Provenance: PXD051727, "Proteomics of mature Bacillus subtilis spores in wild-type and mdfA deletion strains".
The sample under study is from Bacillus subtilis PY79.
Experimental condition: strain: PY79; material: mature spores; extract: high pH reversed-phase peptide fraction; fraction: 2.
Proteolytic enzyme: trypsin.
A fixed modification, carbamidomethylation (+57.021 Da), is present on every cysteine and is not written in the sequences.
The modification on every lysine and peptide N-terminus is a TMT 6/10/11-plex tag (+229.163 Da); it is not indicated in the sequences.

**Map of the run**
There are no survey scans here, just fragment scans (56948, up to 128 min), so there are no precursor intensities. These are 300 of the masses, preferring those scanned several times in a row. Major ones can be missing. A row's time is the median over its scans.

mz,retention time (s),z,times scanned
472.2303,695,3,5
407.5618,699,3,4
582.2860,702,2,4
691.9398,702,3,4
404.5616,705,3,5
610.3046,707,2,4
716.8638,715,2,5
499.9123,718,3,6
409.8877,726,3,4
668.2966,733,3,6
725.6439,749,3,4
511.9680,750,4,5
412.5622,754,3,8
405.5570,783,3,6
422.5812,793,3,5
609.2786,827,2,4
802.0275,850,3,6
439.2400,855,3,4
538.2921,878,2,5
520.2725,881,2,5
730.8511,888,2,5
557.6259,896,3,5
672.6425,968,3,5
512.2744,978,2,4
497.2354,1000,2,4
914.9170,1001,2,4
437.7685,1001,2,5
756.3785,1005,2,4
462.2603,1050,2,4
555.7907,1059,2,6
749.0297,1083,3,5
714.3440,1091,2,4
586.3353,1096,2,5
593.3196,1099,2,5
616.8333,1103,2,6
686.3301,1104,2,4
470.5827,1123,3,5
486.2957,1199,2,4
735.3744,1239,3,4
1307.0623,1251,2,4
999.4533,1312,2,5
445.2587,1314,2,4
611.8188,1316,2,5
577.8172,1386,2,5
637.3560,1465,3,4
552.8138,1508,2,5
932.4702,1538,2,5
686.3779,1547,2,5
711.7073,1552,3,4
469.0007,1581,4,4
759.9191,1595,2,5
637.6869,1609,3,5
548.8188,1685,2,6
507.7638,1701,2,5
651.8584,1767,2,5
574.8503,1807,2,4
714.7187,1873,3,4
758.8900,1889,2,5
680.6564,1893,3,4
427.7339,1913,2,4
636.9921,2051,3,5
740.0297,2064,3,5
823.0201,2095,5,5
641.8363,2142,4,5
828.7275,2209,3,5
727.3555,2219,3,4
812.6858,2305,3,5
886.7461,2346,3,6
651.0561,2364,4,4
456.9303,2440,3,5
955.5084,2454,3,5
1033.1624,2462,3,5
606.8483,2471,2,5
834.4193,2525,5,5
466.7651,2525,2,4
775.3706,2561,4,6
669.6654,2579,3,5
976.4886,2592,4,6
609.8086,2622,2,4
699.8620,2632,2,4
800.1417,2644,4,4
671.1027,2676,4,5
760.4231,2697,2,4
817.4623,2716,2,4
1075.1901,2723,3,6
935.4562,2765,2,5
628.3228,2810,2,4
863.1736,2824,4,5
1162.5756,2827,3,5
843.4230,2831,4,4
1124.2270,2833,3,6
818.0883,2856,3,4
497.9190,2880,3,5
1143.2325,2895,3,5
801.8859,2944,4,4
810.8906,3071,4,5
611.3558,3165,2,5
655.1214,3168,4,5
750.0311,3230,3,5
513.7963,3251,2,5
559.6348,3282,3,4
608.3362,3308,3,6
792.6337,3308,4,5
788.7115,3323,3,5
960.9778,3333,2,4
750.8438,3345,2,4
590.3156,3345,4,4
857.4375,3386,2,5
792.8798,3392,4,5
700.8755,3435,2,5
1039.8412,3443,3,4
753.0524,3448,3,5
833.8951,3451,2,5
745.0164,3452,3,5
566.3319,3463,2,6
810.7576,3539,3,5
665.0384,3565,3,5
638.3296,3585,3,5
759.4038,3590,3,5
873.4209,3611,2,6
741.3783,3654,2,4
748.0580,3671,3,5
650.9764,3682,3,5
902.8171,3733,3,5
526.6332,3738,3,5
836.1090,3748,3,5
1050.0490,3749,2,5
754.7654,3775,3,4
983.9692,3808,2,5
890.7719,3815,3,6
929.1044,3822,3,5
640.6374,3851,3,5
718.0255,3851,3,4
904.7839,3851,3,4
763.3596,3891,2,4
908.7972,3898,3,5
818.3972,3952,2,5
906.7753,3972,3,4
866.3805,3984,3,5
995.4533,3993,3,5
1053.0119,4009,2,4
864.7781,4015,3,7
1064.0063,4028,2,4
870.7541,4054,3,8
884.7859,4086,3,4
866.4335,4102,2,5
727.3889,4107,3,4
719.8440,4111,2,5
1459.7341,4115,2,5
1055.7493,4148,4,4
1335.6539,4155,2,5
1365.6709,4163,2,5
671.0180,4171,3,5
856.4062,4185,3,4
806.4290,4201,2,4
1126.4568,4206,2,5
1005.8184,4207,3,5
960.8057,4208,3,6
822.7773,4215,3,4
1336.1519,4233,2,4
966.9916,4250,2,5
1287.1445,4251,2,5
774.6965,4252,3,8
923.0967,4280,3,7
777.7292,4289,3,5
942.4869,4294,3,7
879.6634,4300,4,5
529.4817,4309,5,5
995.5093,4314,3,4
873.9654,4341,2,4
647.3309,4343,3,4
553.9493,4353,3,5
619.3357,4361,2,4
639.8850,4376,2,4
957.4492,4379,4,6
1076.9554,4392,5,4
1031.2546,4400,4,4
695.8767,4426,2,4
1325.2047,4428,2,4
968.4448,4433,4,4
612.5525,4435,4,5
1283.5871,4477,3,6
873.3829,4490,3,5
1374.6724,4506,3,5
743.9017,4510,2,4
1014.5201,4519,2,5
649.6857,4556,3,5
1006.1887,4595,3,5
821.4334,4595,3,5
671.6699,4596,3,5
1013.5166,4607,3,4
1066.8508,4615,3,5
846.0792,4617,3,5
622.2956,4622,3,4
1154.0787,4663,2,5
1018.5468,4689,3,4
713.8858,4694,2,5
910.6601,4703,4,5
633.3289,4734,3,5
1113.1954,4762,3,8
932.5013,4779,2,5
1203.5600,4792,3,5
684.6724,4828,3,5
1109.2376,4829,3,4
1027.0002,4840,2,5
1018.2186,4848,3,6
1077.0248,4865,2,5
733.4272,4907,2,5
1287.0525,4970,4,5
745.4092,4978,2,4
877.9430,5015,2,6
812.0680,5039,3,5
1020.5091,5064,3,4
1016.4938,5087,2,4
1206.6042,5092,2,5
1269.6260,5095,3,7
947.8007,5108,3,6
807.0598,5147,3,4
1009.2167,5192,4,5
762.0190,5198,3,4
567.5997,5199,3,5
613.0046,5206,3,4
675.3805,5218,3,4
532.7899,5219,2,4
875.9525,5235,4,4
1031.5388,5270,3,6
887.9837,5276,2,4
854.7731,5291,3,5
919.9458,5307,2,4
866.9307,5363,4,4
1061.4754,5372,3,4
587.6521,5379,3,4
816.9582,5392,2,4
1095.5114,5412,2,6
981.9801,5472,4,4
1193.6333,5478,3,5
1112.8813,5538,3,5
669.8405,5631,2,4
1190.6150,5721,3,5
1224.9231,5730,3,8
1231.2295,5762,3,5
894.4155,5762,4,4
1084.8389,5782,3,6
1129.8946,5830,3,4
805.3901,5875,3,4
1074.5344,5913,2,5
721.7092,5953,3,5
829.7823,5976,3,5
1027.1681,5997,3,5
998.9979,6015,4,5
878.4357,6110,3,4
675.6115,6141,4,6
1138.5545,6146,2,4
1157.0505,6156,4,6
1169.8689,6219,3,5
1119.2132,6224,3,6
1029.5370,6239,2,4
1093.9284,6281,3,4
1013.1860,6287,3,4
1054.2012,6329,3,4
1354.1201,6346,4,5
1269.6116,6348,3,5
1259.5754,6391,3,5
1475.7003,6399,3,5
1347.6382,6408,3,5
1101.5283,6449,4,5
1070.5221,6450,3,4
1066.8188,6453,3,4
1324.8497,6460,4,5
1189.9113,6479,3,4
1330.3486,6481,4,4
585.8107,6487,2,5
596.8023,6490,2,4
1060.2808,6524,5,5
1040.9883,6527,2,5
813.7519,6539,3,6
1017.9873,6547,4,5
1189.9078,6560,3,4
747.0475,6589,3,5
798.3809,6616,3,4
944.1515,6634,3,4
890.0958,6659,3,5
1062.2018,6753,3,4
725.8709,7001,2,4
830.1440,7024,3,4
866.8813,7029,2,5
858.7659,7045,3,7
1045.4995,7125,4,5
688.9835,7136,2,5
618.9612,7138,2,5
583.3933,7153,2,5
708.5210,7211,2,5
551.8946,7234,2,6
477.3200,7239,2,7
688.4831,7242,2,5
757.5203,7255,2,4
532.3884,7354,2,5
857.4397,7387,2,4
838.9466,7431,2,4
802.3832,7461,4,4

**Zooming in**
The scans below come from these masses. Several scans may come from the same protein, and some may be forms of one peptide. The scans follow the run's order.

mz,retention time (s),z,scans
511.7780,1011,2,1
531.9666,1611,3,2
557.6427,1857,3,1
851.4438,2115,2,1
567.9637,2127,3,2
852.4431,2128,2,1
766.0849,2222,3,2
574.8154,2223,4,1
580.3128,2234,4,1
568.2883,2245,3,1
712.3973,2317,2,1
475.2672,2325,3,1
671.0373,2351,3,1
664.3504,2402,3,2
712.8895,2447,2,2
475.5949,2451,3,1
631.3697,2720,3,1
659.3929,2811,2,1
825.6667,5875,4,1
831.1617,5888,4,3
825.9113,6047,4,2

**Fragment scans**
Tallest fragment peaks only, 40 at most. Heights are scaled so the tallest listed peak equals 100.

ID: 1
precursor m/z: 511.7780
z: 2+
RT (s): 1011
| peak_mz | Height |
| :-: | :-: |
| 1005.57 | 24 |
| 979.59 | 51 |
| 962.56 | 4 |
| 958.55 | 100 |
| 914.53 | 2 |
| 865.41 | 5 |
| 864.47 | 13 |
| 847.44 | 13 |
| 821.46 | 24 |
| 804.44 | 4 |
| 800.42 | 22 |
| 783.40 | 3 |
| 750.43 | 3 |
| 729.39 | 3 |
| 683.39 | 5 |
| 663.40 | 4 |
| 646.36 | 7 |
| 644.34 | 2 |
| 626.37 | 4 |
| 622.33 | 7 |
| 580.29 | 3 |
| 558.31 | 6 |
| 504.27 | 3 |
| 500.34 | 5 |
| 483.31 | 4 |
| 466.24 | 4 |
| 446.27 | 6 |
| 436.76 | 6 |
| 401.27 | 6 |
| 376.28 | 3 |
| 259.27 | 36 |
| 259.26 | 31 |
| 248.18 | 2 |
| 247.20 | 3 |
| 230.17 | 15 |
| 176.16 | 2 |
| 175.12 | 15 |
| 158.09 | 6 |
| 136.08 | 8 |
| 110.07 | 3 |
Candidate: M[Oxidation]AEIGTR
Estimated probability: 90%
Annotation:
158.09: y1-NH3
175.12: y1
230.17: cleaved tag
446.27: y4
626.37: b4-CH4SO
646.36: y6
683.39: b5-CH4SO
729.39: b5-H2O

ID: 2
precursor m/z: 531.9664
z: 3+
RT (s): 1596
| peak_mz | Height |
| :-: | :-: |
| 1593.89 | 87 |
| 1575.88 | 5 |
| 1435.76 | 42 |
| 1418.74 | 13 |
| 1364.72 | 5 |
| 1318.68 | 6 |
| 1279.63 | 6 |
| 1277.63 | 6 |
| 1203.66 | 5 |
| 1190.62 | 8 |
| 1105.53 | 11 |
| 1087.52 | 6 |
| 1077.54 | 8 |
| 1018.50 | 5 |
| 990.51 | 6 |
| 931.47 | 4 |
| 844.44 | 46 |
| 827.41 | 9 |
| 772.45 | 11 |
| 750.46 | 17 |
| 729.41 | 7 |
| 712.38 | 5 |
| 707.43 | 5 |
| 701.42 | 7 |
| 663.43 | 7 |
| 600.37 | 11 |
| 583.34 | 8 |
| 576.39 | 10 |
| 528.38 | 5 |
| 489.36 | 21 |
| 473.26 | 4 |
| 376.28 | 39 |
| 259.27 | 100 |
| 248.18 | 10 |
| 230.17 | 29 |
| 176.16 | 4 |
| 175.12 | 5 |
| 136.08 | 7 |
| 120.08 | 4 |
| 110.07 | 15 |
Candidate: VRDEN[Deamidated]SSSLK
Estimated probability: 99%
Annotation:
230.17: cleaved tag
376.28: y1
489.36: y2
576.39: y3
583.34: b3-NH3
600.37: b3
663.43: y4
701.42: a4
712.38: b4-NH3
729.41: b4
750.46: y5
827.41: b5-NH3
844.44: b5
931.47: b6
990.51: a7
1018.50: b7
1077.54: a8
1087.52: b8-H2O
1105.53: b8
1593.89: precursor

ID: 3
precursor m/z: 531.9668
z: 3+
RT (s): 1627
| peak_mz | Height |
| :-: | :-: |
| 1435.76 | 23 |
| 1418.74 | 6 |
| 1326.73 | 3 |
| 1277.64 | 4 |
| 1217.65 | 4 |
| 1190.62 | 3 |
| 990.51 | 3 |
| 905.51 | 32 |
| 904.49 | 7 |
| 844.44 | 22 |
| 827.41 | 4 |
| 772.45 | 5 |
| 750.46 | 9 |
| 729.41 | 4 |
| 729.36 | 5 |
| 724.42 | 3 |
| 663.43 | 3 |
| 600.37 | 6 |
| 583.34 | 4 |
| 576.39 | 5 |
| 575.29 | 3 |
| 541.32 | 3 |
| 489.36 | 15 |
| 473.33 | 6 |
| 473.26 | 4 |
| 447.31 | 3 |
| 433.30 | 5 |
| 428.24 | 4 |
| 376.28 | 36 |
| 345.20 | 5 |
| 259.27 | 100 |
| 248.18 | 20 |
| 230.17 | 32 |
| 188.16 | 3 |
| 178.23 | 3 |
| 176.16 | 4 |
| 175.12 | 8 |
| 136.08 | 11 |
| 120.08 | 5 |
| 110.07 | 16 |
The same precursor as scan 2. Recurring here: that scan's b3, b4, b5, y1, y2, y3, y4 and y5.
Candidate: VRDEN[Deamidated]SSSLK
Estimated probability: 99%
Annotation:
230.17: cleaved tag
376.28: y1
489.36: y2
576.39: y3
583.34: b3-NH3
600.37: b3
663.43: y4
729.41: b4
750.46: y5
827.41: b5-NH3
844.44: b5

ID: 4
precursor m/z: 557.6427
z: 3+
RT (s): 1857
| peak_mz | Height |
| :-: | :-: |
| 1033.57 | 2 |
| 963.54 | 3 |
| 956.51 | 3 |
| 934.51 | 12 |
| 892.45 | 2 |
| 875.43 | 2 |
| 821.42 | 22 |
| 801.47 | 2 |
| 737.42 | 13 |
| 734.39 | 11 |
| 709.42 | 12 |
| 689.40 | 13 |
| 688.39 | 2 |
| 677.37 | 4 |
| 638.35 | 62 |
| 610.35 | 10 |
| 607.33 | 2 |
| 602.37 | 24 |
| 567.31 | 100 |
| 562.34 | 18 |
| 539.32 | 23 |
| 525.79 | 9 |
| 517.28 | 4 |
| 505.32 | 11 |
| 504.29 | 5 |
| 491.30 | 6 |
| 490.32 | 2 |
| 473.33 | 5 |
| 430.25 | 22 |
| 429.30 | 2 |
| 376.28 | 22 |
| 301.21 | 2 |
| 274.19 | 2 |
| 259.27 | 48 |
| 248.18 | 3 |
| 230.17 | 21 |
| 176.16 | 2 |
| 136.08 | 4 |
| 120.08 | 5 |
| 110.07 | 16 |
Candidate: AEHAVLSGDAKD
Estimated probability: 99%
Annotation:
110.07: imm H
230.17: cleaved tag
301.21: b1
429.30: AK internal
430.25: b2
491.30: y2
539.32: a3
562.34: y3
567.31: b3
610.35: a4
638.35: b4
677.37: y4
709.42: a5
734.39: y5
737.42: b5
821.42: y6
934.51: y7
1033.57: y8

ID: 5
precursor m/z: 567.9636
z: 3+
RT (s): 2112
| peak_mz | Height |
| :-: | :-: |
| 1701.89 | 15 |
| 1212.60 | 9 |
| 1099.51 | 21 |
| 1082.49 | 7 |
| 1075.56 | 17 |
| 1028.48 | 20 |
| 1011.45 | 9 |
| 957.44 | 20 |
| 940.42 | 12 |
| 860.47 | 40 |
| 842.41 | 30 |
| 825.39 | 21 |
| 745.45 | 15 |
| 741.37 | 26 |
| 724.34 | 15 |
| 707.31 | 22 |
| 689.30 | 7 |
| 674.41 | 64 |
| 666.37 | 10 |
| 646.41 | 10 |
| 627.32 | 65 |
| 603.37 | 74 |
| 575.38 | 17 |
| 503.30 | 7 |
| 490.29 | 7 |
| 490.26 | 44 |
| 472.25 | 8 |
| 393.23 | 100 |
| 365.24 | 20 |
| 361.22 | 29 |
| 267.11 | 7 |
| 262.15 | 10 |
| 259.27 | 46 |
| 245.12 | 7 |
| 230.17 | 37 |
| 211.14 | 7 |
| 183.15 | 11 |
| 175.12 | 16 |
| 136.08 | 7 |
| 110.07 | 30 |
Candidate: YPLAADTNHEVSR
Estimated probability: 99%
Annotation:
110.07: imm H
136.08: imm Y
175.12: y1
183.15: PL-CO internal
211.14: PL internal
230.17: cleaved tag
245.12: y2-NH3
262.15: y2
267.11: HE internal
361.22: y3
365.24: a1
393.23: b1
472.25: y4-H2O
490.26: y4
490.29: b2
575.38: a3
603.37: b3
627.32: y5
646.41: a4
674.41: b4
724.34: y6-NH3
741.37: y6
745.45: b5
825.39: y7-NH3
842.41: y7
860.47: b6
940.42: y8-NH3
957.44: y8
1011.45: y9-NH3
1028.48: y9
1075.56: b8
1082.49: y10-NH3
1099.51: y10
1701.89: precursor

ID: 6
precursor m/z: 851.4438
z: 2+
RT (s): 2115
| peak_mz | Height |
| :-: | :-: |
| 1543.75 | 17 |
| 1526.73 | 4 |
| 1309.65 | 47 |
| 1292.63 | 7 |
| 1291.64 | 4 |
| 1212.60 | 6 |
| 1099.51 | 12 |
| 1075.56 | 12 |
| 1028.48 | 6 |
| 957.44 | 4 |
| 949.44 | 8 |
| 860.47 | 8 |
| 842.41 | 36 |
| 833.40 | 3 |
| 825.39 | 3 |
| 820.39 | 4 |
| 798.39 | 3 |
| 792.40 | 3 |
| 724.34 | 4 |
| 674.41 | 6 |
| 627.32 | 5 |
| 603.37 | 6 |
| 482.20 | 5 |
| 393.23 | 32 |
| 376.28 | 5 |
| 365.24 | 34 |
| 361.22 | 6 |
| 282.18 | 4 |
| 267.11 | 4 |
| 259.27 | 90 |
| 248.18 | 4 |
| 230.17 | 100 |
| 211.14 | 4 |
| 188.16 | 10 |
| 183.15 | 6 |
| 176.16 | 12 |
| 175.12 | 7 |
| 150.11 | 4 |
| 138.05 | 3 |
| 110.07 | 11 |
The same neutral mass as scan 5, in a different charge state and at about the same time. Recurring here: that scan's b8, y1, y3, y5, y7, y8, y9 and y10.
Candidate: YPLAADTNHEVSR
Estimated probability: 99%
Annotation:
110.07: imm H
175.12: y1
183.15: PL-CO internal
211.14: PL internal
230.17: cleaved tag
267.11: HE internal
282.18: PLA internal
361.22: y3
365.24: a1
393.23: b1
482.20: TNHE internal
603.37: b3
627.32: y5
674.41: b4
724.34: y6-NH3
825.39: y7-NH3
842.41: y7
860.47: b6
957.44: y8
1028.48: y9
1075.56: b8
1099.51: y10
1291.64: y12-H2O
1292.63: y12-NH3
1309.65: y12

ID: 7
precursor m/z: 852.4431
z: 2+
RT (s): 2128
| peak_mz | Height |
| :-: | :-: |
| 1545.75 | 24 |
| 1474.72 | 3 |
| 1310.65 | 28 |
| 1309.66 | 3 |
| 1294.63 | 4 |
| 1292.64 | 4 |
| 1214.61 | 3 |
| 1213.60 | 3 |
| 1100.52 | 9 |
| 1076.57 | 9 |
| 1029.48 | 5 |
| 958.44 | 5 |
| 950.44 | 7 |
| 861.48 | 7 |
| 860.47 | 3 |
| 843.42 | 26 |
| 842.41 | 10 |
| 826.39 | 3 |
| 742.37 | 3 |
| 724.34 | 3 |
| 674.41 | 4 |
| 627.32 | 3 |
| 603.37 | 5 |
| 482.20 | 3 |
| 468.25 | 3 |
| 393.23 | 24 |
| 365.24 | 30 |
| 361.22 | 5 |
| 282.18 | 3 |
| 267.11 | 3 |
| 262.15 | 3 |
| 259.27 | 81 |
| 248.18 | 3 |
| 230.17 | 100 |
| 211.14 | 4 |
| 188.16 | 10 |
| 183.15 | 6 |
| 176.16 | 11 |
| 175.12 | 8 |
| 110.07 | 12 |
Candidate: YPLAADTNHEVSR picked at isotope +2
Estimated probability: 99%
Annotation:
110.07: imm H
175.12: y1
230.17: cleaved tag
262.15: y2
282.18: PLA internal
361.22: y3
365.24: a1
393.23: b1
468.25: PLAAD internal
482.20: TNHE internal
603.37: b3
627.32: y5
674.41: b4
724.34: y6-NH3
842.41: y7
843.42: y7 M+1
860.47: b6
861.48: b6 M+1
1292.64: y12-NH3
1309.66: y12
1310.65: y12 M+1

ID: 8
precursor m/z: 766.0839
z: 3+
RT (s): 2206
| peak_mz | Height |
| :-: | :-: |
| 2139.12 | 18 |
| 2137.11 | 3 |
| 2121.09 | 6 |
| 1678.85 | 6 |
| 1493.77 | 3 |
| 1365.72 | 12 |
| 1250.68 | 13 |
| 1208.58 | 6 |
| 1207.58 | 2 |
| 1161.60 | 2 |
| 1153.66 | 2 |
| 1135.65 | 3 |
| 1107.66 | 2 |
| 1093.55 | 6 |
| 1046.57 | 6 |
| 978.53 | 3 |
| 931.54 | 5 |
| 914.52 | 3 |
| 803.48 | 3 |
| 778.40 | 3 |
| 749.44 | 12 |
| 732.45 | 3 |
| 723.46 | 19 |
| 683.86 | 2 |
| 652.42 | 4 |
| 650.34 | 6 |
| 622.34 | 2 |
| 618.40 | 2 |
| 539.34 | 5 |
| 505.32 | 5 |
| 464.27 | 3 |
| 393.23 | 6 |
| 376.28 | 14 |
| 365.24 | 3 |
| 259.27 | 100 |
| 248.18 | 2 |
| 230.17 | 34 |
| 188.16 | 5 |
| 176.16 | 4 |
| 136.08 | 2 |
Candidate: YAGEQKDDQANIEK
Estimated probability: 99%
Annotation:
136.08: imm Y
230.17: cleaved tag
365.24: a1
376.28: y1
393.23: b1
464.27: b2
505.32: y2
618.40: y3
622.34: a4
650.34: b4
732.45: y4
778.40: b5
803.48: y5
914.52: y6-NH3
931.54: y6
1046.57: y7
1107.66: a6
1135.65: b6
1161.60: y8
1250.68: b7
1365.72: b8
1493.77: b9
1678.85: b11

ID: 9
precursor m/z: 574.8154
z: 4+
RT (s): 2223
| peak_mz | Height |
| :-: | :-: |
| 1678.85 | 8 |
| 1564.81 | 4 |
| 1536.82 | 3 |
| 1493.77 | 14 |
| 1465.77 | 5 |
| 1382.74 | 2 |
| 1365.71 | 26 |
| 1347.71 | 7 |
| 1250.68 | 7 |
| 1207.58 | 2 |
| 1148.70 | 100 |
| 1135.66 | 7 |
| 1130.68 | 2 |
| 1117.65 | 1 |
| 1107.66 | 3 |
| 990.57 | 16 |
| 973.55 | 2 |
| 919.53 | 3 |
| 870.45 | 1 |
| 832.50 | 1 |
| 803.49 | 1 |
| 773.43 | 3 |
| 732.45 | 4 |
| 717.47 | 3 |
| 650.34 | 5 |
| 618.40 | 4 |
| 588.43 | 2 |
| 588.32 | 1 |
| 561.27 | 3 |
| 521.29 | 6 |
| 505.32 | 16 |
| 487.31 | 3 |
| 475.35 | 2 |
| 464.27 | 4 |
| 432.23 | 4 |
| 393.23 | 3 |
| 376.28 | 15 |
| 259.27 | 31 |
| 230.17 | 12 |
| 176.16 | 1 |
Same neutral mass as scan 8, in a different charge state and at about the same time. The peaks in common include scan 8's b8, b9, b11, y1, y2, y3, y4 and y5.
Candidate: YAGEQKDDQANIEK
Estimated probability: 99%
Annotation:
230.17: cleaved tag
376.28: y1
393.23: b1
464.27: b2
487.31: y2-H2O
505.32: y2
521.29: b3
588.32: KDD internal
618.40: y3
650.34: b4
732.45: y4
803.49: y5
1107.66: a6
1117.65: b6-H2O
1135.66: b6
1250.68: b7
1347.71: b8-H2O
1365.71: b8
1465.77: a9
1493.77: b9
1536.82: a10
1564.81: b10
1678.85: b11

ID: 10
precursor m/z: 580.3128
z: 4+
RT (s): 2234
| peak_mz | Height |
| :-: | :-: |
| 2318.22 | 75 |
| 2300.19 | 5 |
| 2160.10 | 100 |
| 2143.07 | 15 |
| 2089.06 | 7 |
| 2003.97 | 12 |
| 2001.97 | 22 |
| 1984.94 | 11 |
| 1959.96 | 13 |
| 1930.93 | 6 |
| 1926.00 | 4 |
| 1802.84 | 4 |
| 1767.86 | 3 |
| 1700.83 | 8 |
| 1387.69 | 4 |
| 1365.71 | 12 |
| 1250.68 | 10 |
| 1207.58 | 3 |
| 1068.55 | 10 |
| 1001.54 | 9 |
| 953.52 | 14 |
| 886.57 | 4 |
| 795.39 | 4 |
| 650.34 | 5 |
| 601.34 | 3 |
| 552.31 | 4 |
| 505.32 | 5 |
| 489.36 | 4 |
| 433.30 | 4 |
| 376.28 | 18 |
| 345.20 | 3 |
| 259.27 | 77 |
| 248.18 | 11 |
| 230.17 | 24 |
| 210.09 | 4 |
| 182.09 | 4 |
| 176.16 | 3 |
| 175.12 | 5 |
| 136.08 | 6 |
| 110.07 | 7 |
Candidate: YAGEQKDDQANIEK + a sodium ion in place of a proton (+21.982 Da) (site open)
Estimated probability: 40%
Next best: something unlisted [60%]
Annotation:
136.08: imm Y
230.17: cleaved tag
376.28: y1
505.32: y2
650.34: b4
1068.55: y7
1250.68: b7
1387.69: b8
1700.83: b11
1926.00: y13
2318.22: precursor

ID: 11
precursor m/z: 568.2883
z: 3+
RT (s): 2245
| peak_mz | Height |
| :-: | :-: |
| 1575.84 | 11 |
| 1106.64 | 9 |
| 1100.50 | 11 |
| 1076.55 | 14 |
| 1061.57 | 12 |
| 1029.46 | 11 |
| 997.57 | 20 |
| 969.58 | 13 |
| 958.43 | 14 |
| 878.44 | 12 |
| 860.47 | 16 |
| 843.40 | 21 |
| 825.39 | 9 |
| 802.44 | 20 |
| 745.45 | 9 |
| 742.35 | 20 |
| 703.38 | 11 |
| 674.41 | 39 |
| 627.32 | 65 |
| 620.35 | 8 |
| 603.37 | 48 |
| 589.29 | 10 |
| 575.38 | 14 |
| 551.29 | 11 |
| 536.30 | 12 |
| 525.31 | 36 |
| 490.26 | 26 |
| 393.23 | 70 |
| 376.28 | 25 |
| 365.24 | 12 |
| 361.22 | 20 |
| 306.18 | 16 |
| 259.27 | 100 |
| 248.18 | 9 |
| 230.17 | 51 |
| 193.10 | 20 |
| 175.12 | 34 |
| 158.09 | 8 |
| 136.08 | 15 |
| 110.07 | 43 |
Compared with scan 6, this peptide measures about 0.97 Da heavier. Recurring here: scan 6's b1, b3, b4, b6, y1, y3 and y5. Moved by the same mass: scan 6's b8 to 1076.55, y7 to 843.40, y8 to 958.43, y9 to 1029.46, y10 to 1100.50.
Candidate: YPLAADTN[Deamidated]HEVSR
Estimated probability: 99%
Annotation:
110.07: imm H
136.08: imm Y
158.09: y1-NH3
175.12: y1
230.17: cleaved tag
361.22: y3
365.24: a1
393.23: b1
490.26: y4
575.38: a3
603.37: b3
627.32: y5
674.41: b4
742.35: y6
745.45: b5
825.39: y7-H2O
843.40: y7
860.47: b6
958.43: y8
1029.46: y9
1076.55: b8
1100.50: y10

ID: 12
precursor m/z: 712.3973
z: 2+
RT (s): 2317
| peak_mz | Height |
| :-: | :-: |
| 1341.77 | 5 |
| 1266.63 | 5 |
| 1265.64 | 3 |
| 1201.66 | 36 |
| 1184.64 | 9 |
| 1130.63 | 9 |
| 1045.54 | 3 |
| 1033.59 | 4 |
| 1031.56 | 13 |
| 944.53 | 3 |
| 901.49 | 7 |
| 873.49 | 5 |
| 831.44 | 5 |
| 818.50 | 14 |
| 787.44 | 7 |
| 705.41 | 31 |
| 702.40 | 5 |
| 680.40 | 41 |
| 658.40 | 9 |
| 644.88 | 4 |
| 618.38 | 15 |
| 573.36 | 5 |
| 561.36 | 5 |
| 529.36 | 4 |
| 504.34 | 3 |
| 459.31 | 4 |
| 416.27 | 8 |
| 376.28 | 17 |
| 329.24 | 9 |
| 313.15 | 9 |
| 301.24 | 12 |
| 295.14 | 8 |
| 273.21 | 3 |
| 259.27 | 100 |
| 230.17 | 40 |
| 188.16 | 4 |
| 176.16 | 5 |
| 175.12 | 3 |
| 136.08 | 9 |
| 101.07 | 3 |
Candidate: VSLEENM[Oxidation]K
Estimated probability: 99%
Annotation:
230.17: cleaved tag
301.24: a1
329.24: b1
376.28: y1
416.27: b2
459.31: y2-CH4SO
529.36: b3
573.36: y3-CH4SO
658.40: b4
680.40: precursor-CH4SO++
702.40: y4-CH4SO
787.44: b5
831.44: y5-CH4SO
873.49: a6
901.49: b6
944.53: y6-CH4SO
1031.56: y7-CH4SO

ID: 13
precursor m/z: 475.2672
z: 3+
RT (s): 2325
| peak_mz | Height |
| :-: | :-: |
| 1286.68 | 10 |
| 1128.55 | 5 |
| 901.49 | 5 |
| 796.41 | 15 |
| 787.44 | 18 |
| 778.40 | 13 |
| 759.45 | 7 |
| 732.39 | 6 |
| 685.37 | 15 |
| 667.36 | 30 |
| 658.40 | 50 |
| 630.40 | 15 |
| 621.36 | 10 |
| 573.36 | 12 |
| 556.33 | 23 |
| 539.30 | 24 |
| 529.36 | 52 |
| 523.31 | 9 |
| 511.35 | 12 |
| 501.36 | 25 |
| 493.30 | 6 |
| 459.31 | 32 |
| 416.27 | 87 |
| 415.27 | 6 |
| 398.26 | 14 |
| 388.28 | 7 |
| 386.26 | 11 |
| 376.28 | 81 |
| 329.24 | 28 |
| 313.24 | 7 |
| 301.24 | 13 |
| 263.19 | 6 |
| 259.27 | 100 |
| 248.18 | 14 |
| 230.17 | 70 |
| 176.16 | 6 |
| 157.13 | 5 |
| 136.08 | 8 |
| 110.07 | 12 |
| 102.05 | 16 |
The same neutral mass as scan 12, at another charge and at about the same time. Recurring here: that scan's b1, b2, b3, b4, b5, b6 and y1.
Candidate: VSLEENM[Oxidation]K
Estimated probability: 99%
Annotation:
102.05: imm E
230.17: cleaved tag
301.24: a1
329.24: b1
376.28: y1
388.28: a2
398.26: b2-H2O
416.27: b2
459.31: y2-CH4SO
501.36: a3
511.35: b3-H2O
523.31: y2
529.36: b3
573.36: y3-CH4SO
630.40: a4
658.40: b4
759.45: a5
787.44: b5
901.49: b6

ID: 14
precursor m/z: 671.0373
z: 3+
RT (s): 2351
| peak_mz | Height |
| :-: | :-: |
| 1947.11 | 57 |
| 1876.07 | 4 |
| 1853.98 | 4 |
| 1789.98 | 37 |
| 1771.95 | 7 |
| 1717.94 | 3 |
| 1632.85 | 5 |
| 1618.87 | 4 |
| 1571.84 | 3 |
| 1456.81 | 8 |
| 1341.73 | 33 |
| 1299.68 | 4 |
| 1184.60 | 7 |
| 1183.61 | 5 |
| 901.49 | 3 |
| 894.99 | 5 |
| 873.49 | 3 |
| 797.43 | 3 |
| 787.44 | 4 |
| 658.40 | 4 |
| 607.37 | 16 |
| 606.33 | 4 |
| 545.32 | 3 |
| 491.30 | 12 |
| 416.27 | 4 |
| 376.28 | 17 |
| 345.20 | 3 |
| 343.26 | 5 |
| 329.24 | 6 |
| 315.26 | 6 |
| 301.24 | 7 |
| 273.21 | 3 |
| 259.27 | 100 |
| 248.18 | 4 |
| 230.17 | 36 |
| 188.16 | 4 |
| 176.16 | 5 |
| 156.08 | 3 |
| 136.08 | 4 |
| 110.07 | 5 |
Compared with scan 12, the neutral mass is about 587.31 Da heavier. Recurring here: that scan's b1, b2, b4, b5, b6 and y1.
Candidate: VSLEENM[Oxidation]KN[Deamidated]DK
Estimated probability: 85%
Next best: something unlisted [15%]
Annotation:
230.17: cleaved tag
301.24: a1
329.24: b1
376.28: y1
416.27: b2
491.30: y2
606.33: y3
658.40: b4
787.44: b5
873.49: a6
901.49: b6
1456.81: b9-CH4SO
1571.84: b10-CH4SO
1618.87: y10-CH4SO

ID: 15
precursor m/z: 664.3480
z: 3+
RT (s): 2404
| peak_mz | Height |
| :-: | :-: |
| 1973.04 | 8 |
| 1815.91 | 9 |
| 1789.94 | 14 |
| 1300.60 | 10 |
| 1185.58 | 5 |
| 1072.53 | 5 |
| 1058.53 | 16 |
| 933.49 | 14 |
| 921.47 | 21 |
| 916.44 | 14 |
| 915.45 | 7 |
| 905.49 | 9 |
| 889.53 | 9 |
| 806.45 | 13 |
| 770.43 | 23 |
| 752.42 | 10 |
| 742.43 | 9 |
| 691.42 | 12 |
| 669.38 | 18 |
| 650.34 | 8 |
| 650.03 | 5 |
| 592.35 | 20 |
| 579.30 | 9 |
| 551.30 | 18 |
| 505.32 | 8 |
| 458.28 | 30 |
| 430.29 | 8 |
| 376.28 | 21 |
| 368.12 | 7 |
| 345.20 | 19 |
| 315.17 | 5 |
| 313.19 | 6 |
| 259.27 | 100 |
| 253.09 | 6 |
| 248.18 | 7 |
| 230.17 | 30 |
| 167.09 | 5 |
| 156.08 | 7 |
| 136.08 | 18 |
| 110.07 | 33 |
Candidate: DIPNTYHDDVSEK
Estimated probability: 90%
Annotation:
110.07: imm H
136.08: imm Y
230.17: cleaved tag
253.09: HD internal
345.20: b1
368.12: HDD internal
376.28: y1
430.29: a2
458.28: b2
505.32: y2
592.35: y3
669.38: b4
691.42: y4
742.43: a5
752.42: b5-H2O
770.43: b5
806.45: y5
905.49: a6
921.47: y6
933.49: b6
1058.53: y7
1185.58: b8
1300.60: b9

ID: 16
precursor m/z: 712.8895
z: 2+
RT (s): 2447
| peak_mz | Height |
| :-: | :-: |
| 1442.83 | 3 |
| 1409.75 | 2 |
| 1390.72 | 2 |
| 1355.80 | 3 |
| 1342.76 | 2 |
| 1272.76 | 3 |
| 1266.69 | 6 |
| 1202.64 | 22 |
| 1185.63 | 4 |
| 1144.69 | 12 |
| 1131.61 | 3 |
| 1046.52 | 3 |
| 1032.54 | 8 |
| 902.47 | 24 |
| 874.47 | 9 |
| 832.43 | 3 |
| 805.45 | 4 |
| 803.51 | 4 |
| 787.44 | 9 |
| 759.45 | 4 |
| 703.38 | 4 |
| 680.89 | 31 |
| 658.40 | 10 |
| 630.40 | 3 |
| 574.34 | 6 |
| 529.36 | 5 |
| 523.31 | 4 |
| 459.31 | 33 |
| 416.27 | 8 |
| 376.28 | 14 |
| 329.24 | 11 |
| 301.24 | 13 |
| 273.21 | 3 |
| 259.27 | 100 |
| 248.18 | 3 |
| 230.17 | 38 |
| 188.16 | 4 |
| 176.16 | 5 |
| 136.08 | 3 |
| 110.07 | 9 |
Compared with scan 12, the neutral mass is about 0.98 Da heavier. Recurring here: scan 12's b1, b2, b3, b4, b5 and y1. Moved by the same mass: that scan's b6 to 902.47.
Candidate: VSLEEN[Deamidated]M[Oxidation]K
Estimated probability: 99%
Annotation:
230.17: cleaved tag
301.24: a1
329.24: b1
376.28: y1
416.27: b2
459.31: y2-CH4SO
523.31: y2
529.36: b3
574.34: y3-CH4SO
630.40: a4
658.40: b4
680.89: precursor-CH4SO++
703.38: y4-CH4SO
759.45: a5
787.44: b5
832.43: y5-CH4SO
874.47: a6
902.47: b6
1032.54: y7-CH4SO

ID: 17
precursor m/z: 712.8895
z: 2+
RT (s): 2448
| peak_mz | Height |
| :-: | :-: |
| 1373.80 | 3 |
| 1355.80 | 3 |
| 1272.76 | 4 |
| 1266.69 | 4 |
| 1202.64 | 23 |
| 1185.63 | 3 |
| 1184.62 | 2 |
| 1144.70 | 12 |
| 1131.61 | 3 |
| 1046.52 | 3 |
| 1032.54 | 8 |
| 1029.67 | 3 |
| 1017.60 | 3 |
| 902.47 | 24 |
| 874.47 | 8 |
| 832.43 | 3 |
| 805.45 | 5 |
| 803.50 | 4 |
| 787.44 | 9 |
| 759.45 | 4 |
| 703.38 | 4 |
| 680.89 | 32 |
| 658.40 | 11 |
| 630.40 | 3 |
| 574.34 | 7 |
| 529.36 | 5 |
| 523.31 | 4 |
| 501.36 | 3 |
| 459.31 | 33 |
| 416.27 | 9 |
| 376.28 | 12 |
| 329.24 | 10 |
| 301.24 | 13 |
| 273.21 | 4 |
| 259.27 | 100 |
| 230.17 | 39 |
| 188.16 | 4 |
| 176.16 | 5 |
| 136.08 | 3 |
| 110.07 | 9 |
The same precursor as scan 16 and at about the same time. Recurring here: that scan's b1, b2, b3, b4, b5, b6, y1 and y2.
Candidate: VSLEEN[Deamidated]M[Oxidation]K
Estimated probability: 99%
Annotation:
230.17: cleaved tag
301.24: a1
329.24: b1
376.28: y1
416.27: b2
459.31: y2-CH4SO
501.36: a3
523.31: y2
529.36: b3
574.34: y3-CH4SO
630.40: a4
658.40: b4
680.89: precursor-CH4SO++
703.38: y4-CH4SO
759.45: a5
787.44: b5
832.43: y5-CH4SO
874.47: a6
902.47: b6
1032.54: y7-CH4SO

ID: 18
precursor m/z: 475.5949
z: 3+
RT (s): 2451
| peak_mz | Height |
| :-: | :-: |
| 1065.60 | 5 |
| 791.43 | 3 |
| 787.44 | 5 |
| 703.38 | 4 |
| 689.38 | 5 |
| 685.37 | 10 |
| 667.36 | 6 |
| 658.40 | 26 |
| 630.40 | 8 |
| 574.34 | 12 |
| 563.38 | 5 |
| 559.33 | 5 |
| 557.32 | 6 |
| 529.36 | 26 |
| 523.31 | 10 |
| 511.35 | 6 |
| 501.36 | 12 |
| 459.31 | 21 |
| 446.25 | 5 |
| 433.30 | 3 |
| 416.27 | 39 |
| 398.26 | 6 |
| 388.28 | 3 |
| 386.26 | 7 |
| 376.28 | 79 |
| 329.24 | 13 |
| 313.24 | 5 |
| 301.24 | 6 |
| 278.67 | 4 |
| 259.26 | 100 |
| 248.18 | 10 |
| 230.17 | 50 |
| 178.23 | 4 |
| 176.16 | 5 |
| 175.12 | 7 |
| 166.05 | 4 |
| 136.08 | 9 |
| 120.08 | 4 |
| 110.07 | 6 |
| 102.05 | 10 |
Same neutral mass as scan 16, in a different charge state and at about the same time. Shared peaks include that scan's b1, b2, b3, b4, b5, y1 and y2.
Candidate: VSLEEN[Deamidated]M[Oxidation]K
Estimated probability: 95%
Annotation:
102.05: imm E
230.17: cleaved tag
301.24: a1
329.24: b1
376.28: y1
388.28: a2
398.26: b2-H2O
416.27: b2
459.31: y2-CH4SO
501.36: a3
511.35: b3-H2O
523.31: y2
529.36: b3
574.34: y3-CH4SO
630.40: a4
658.40: b4
703.38: y4-CH4SO
787.44: b5

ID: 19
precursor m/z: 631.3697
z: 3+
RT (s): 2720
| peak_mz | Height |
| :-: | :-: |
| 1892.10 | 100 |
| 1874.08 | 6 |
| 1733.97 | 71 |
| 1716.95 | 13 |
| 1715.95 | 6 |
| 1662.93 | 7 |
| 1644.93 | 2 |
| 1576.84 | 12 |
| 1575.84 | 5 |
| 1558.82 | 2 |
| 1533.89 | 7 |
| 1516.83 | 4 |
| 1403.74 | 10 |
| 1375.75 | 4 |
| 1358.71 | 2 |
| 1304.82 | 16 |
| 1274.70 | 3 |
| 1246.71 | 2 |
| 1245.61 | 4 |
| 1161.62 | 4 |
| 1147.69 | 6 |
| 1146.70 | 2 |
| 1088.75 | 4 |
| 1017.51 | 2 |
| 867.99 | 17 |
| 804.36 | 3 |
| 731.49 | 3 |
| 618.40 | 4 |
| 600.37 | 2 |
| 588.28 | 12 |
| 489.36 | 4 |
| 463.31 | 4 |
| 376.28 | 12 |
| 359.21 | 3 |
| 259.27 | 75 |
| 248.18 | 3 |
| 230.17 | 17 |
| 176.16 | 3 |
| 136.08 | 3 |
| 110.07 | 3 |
Candidate: ENDSEKLEIK
Estimated probability: 99%
Annotation:
230.17: cleaved tag
359.21: b1
376.28: y1
489.36: y2
588.28: b3
618.40: y3
731.49: y4
804.36: b5
1088.75: y5
1161.62: b6
1246.71: a7
1274.70: b7
1304.82: y7
1375.75: a8
1403.74: b8
1516.83: b9
1533.89: y9
1892.10: precursor

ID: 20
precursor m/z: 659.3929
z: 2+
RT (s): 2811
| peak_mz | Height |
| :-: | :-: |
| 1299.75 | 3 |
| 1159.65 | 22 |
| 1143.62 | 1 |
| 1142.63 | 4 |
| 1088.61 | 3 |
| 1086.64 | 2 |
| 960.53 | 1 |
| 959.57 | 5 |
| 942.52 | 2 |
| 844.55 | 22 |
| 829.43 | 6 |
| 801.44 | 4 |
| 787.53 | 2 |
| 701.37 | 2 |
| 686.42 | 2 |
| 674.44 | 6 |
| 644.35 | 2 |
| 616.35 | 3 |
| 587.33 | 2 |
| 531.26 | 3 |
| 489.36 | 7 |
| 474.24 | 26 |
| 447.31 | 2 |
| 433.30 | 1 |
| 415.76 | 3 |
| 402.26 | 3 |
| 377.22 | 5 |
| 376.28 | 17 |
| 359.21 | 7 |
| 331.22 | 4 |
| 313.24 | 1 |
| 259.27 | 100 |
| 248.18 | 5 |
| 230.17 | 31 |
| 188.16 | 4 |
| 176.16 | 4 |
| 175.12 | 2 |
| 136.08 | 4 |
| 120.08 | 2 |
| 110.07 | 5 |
Candidate: EN[Deamidated]GLGQLK
Estimated probability: 99%
Annotation:
230.17: cleaved tag
331.22: a1
359.21: b1
376.28: y1
474.24: b2
489.36: y2
531.26: b3
616.35: a4
644.35: b4
674.44: y4
701.37: b5
787.53: y5
801.44: a6
829.43: b6
844.55: y6
942.52: b7
959.57: y7

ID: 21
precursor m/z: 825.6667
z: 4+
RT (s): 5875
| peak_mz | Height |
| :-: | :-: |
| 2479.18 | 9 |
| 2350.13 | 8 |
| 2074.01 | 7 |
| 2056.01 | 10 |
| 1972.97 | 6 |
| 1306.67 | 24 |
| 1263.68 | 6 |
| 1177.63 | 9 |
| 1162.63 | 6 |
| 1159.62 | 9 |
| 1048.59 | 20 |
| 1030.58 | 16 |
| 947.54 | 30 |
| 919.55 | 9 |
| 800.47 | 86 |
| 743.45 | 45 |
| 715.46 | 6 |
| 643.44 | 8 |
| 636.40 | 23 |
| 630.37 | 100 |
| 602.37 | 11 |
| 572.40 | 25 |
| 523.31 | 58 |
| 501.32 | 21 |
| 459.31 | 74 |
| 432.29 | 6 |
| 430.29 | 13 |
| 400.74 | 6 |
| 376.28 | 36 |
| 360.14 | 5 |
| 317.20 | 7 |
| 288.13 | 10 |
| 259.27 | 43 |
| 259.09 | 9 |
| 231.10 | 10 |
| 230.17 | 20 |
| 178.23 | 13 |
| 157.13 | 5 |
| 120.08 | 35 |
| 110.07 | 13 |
Candidate: SLAEIGFTEEIEETGHTFEENAIM[Oxidation]K
Estimated probability: 99%
Annotation:
110.07: imm H
120.08: imm F
230.17: cleaved tag
231.10: TE internal
259.09: EE internal
317.20: b1
360.14: TEE internal
376.28: y1
430.29: b2
459.31: y2-CH4SO
501.32: b3
523.31: y2
572.40: y3-CH4SO
602.37: a4
630.37: b4
636.40: y3
643.44: y4-CH4SO
715.46: a5
743.45: b5
800.47: b6
919.55: a7
947.54: b7
1030.58: b8-H2O
1048.59: b8
1159.62: b9-H2O
1162.63: y8-CH4SO
1177.63: b9
1263.68: y9-CH4SO
1306.67: b10
1972.97: b16
2056.01: b17-H2O
2074.01: b17
2350.13: b19
2479.18: b20

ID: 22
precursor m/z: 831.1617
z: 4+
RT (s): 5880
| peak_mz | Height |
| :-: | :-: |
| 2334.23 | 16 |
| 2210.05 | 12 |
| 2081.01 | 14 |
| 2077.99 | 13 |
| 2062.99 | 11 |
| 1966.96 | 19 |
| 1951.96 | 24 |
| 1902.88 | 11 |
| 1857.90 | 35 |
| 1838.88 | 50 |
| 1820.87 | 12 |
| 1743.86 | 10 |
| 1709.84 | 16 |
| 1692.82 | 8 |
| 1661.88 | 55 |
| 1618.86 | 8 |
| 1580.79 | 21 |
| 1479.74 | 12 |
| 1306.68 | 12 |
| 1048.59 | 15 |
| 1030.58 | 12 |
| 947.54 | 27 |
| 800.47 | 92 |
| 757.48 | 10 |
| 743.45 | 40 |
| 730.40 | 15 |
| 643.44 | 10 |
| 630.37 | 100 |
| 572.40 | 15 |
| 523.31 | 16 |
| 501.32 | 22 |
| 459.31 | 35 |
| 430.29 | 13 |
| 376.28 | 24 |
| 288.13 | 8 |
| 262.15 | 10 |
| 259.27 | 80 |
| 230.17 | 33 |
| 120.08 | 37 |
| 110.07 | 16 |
Relative to scan 21, this peptide measures about 21.98 Da heavier. The peaks in common include that scan's b4, b5, b6, b7, b8, b10, y1 and y2.
Candidate: SLAEIGFTEEIEETGHTFEENAIM[Oxidation]K with a sodium ion in place of a proton (+21.982 Da); the site is not settled
Estimated probability: 90%
Annotation:
110.07: imm H
120.08: imm F
230.17: cleaved tag
376.28: y1
430.29: b2
459.31: y2-CH4SO
501.32: b3
523.31: y2
572.40: y3-CH4SO
630.37: b4
643.44: y4-CH4SO
743.45: b5
757.48: y5-CH4SO
800.47: b6
947.54: b7
1030.58: b8-H2O
1048.59: b8
1306.68: b10
1838.88: y14-CH4SO
1857.90: b15
1902.88: y14
1951.96: y15-CH4SO
2077.99: b17-H2O
2081.01: y16-CH4SO
2210.05: y17-CH4SO

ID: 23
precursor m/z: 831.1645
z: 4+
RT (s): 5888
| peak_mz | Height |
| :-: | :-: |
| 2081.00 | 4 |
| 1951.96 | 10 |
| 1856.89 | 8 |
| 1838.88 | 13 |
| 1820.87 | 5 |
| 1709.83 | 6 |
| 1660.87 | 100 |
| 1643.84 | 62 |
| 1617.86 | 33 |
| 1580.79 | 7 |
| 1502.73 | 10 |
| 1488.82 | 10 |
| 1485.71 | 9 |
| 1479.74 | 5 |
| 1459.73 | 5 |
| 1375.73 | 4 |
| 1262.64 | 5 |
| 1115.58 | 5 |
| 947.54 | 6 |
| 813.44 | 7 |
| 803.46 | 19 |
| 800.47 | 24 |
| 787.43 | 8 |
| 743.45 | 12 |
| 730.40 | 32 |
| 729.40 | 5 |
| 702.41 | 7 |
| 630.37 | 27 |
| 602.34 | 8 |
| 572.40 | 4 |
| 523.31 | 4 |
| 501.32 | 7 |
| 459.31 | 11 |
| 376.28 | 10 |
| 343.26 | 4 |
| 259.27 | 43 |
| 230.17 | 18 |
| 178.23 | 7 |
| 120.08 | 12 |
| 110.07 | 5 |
Candidate: SLAEIGFTEEIEETGHTFEENAIM[Oxidation]K, carrying a sodium ion in place of a proton (+21.982 Da) at an undetermined site
Estimated probability: 40%
Next best: something unlisted [60%]
Annotation:
110.07: imm H
120.08: imm F
230.17: cleaved tag
376.28: y1
459.31: y2-CH4SO
501.32: b3
523.31: y2
572.40: y3-CH4SO
630.37: b4
743.45: b5
800.47: b6
947.54: b7
1838.88: y14-CH4SO
1951.96: y15-CH4SO
2081.00: y16-CH4SO

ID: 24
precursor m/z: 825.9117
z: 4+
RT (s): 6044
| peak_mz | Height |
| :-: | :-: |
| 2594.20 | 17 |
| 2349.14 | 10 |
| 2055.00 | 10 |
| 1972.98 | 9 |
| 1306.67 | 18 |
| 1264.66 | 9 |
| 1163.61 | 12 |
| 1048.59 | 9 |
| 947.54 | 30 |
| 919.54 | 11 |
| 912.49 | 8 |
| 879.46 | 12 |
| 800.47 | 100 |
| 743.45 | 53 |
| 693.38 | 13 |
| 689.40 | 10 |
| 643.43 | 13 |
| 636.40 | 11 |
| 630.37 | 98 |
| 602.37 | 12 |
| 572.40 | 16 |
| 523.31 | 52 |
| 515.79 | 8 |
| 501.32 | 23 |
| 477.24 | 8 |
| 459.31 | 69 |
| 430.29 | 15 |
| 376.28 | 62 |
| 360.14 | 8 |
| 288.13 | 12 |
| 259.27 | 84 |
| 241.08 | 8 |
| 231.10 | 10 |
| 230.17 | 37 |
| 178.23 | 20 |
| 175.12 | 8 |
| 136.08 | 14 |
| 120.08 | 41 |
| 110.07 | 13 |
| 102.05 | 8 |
Against scan 21, this peptide measures about 0.98 Da heavier. The peaks in common include scan 21's b6, b7, b8, b10, b16, y1, y2 and y3.
Candidate: SLAEIGFTEEIEETGHTFEEN[Deamidated]AIM[Oxidation]K
Estimated probability: 65%
Next best: SLAEIGFTEEIEETGHTFEENAIM[Oxidation]K picked at isotope +1 [20%]; something unlisted [15%]
Deamidation and a 13C precursor both add about 1 Da.
Annotation, taking the likeliest candidate:
102.05: imm E
110.07: imm H
120.08: imm F
230.17: cleaved tag
231.10: TE internal
360.14: TEE internal
376.28: y1
430.29: b2
459.31: y2-CH4SO
501.32: b3
523.31: y2
572.40: y3-CH4SO
602.37: a4
630.37: b4
636.40: y3
643.43: y4-CH4SO
743.45: b5
800.47: b6
919.54: a7
947.54: b7
1048.59: b8
1163.61: y8-CH4SO
1264.66: y9-CH4SO
1306.67: b10
1972.98: b16
2594.20: b21

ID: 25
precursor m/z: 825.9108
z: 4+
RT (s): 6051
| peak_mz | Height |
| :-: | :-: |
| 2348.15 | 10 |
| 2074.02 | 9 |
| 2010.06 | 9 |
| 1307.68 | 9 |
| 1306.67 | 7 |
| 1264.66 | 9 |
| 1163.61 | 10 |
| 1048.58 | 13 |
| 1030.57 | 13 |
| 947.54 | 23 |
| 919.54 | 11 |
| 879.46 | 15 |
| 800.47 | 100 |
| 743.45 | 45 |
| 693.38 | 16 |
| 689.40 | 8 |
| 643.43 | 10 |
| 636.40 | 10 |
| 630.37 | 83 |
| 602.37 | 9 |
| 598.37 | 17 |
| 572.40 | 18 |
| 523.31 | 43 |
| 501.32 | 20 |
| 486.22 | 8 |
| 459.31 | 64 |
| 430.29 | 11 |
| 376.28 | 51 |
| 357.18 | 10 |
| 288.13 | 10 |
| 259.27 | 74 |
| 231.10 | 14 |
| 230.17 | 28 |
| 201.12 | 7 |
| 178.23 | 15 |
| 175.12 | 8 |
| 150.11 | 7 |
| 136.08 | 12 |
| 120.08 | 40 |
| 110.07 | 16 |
Relative to scan 21, this peptide measures about 0.98 Da heavier. The peaks in common include scan 21's b6, b7, b8, b10, b17, y1, y2 and y3.
Candidate: SLAEIGFTEEIEETGHTFEEN[Deamidated]AIM[Oxidation]K
Estimated probability: 65%
Next best: SLAEIGFTEEIEETGHTFEENAIM[Oxidation]K picked at isotope +1 [15%]; something unlisted [20%]
Deamidation and a 13C precursor both add about 1 Da.
Annotation, taking the likeliest candidate:
110.07: imm H
120.08: imm F
230.17: cleaved tag
231.10: TE internal
376.28: y1
430.29: b2
459.31: y2-CH4SO
501.32: b3
523.31: y2
572.40: y3-CH4SO
602.37: a4
630.37: b4
636.40: y3
643.43: y4-CH4SO
743.45: b5
800.47: b6
919.54: a7
947.54: b7
1030.57: b8-H2O
1048.58: b8
1163.61: y8-CH4SO
1264.66: y9-CH4SO
1306.67: b10
1307.68: b10 M+1
2074.02: b17

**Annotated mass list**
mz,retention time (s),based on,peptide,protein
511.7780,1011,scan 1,M[Oxidation]AEIGTR,dppD
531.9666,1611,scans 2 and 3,VRDEN[Deamidated]SSSLK,ymfM
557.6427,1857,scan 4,AEHAVLSGDAKD,dppD
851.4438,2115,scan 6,YPLAADTNHEVSR,ykuU
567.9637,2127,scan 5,YPLAADTNHEVSR,ykuU
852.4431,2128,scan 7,YPLAADTNHEVSR picked at isotope +2,ykuU
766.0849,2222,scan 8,YAGEQKDDQANIEK,ysnA
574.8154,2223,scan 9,YAGEQKDDQANIEK,ysnA
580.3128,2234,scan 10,"YAGEQKDDQANIEK, carrying a sodium ion in place of a proton (+21.982 Da) at an undetermined site (only a guess)","ysnA, if the peptide is right"
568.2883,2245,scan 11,YPLAADTN[Deamidated]HEVSR,ykuU
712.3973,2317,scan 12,VSLEENM[Oxidation]K,ykuU
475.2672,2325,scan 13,VSLEENM[Oxidation]K,ykuU
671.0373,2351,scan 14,VSLEENM[Oxidation]KN[Deamidated]DK,ykuU
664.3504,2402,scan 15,DIPNTYHDDVSEK,ymfM
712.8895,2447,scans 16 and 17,VSLEEN[Deamidated]M[Oxidation]K,ykuU
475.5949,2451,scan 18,VSLEEN[Deamidated]M[Oxidation]K,ykuU
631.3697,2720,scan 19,ENDSEKLEIK,ymfM
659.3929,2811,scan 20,EN[Deamidated]GLGQLK,ykuU
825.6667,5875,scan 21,SLAEIGFTEEIEETGHTFEENAIM[Oxidation]K,ysnA
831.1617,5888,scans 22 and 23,"SLAEIGFTEEIEETGHTFEENAIM[Oxidation]K plus a sodium ion in place of a proton (+21.982 Da), site not determined",ysnA
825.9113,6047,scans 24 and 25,SLAEIGFTEEIEETGHTFEEN[Deamidated]AIM[Oxidation]K (uncertain),"ysnA, if the peptide is right"

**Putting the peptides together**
- Scans 1 and 4: 2 peptides of Dipeptide transport ATP-binding protein DppD (dppD, P26905). These scans cover residues 234-240 and 324-335 of its 335 residues.
- Scans 2, 3, 15 and 19: 3 peptides of Uncharacterized membrane protein YmfM (ymfM, O31771). These scans cover residues 59-71, 173-182 and 215-224 of its 288 residues.
- Scans 5, 6, 7, 11, 12, 13, 14, 16, 17, 18 and 20: 4 peptides of Putative peroxiredoxin YkuU (ykuU, O34564). These scans cover residues 27-37 and 94-114 of its 180 residues.
- Scans 8, 9, 21 and 22: 2 peptides of dITP/XTP pyrophosphatase (ysnA, P94558). These scans cover residues 33-57 and 92-105 of its 198 residues. Scans 10, 23, 24 and 25 may belong here too.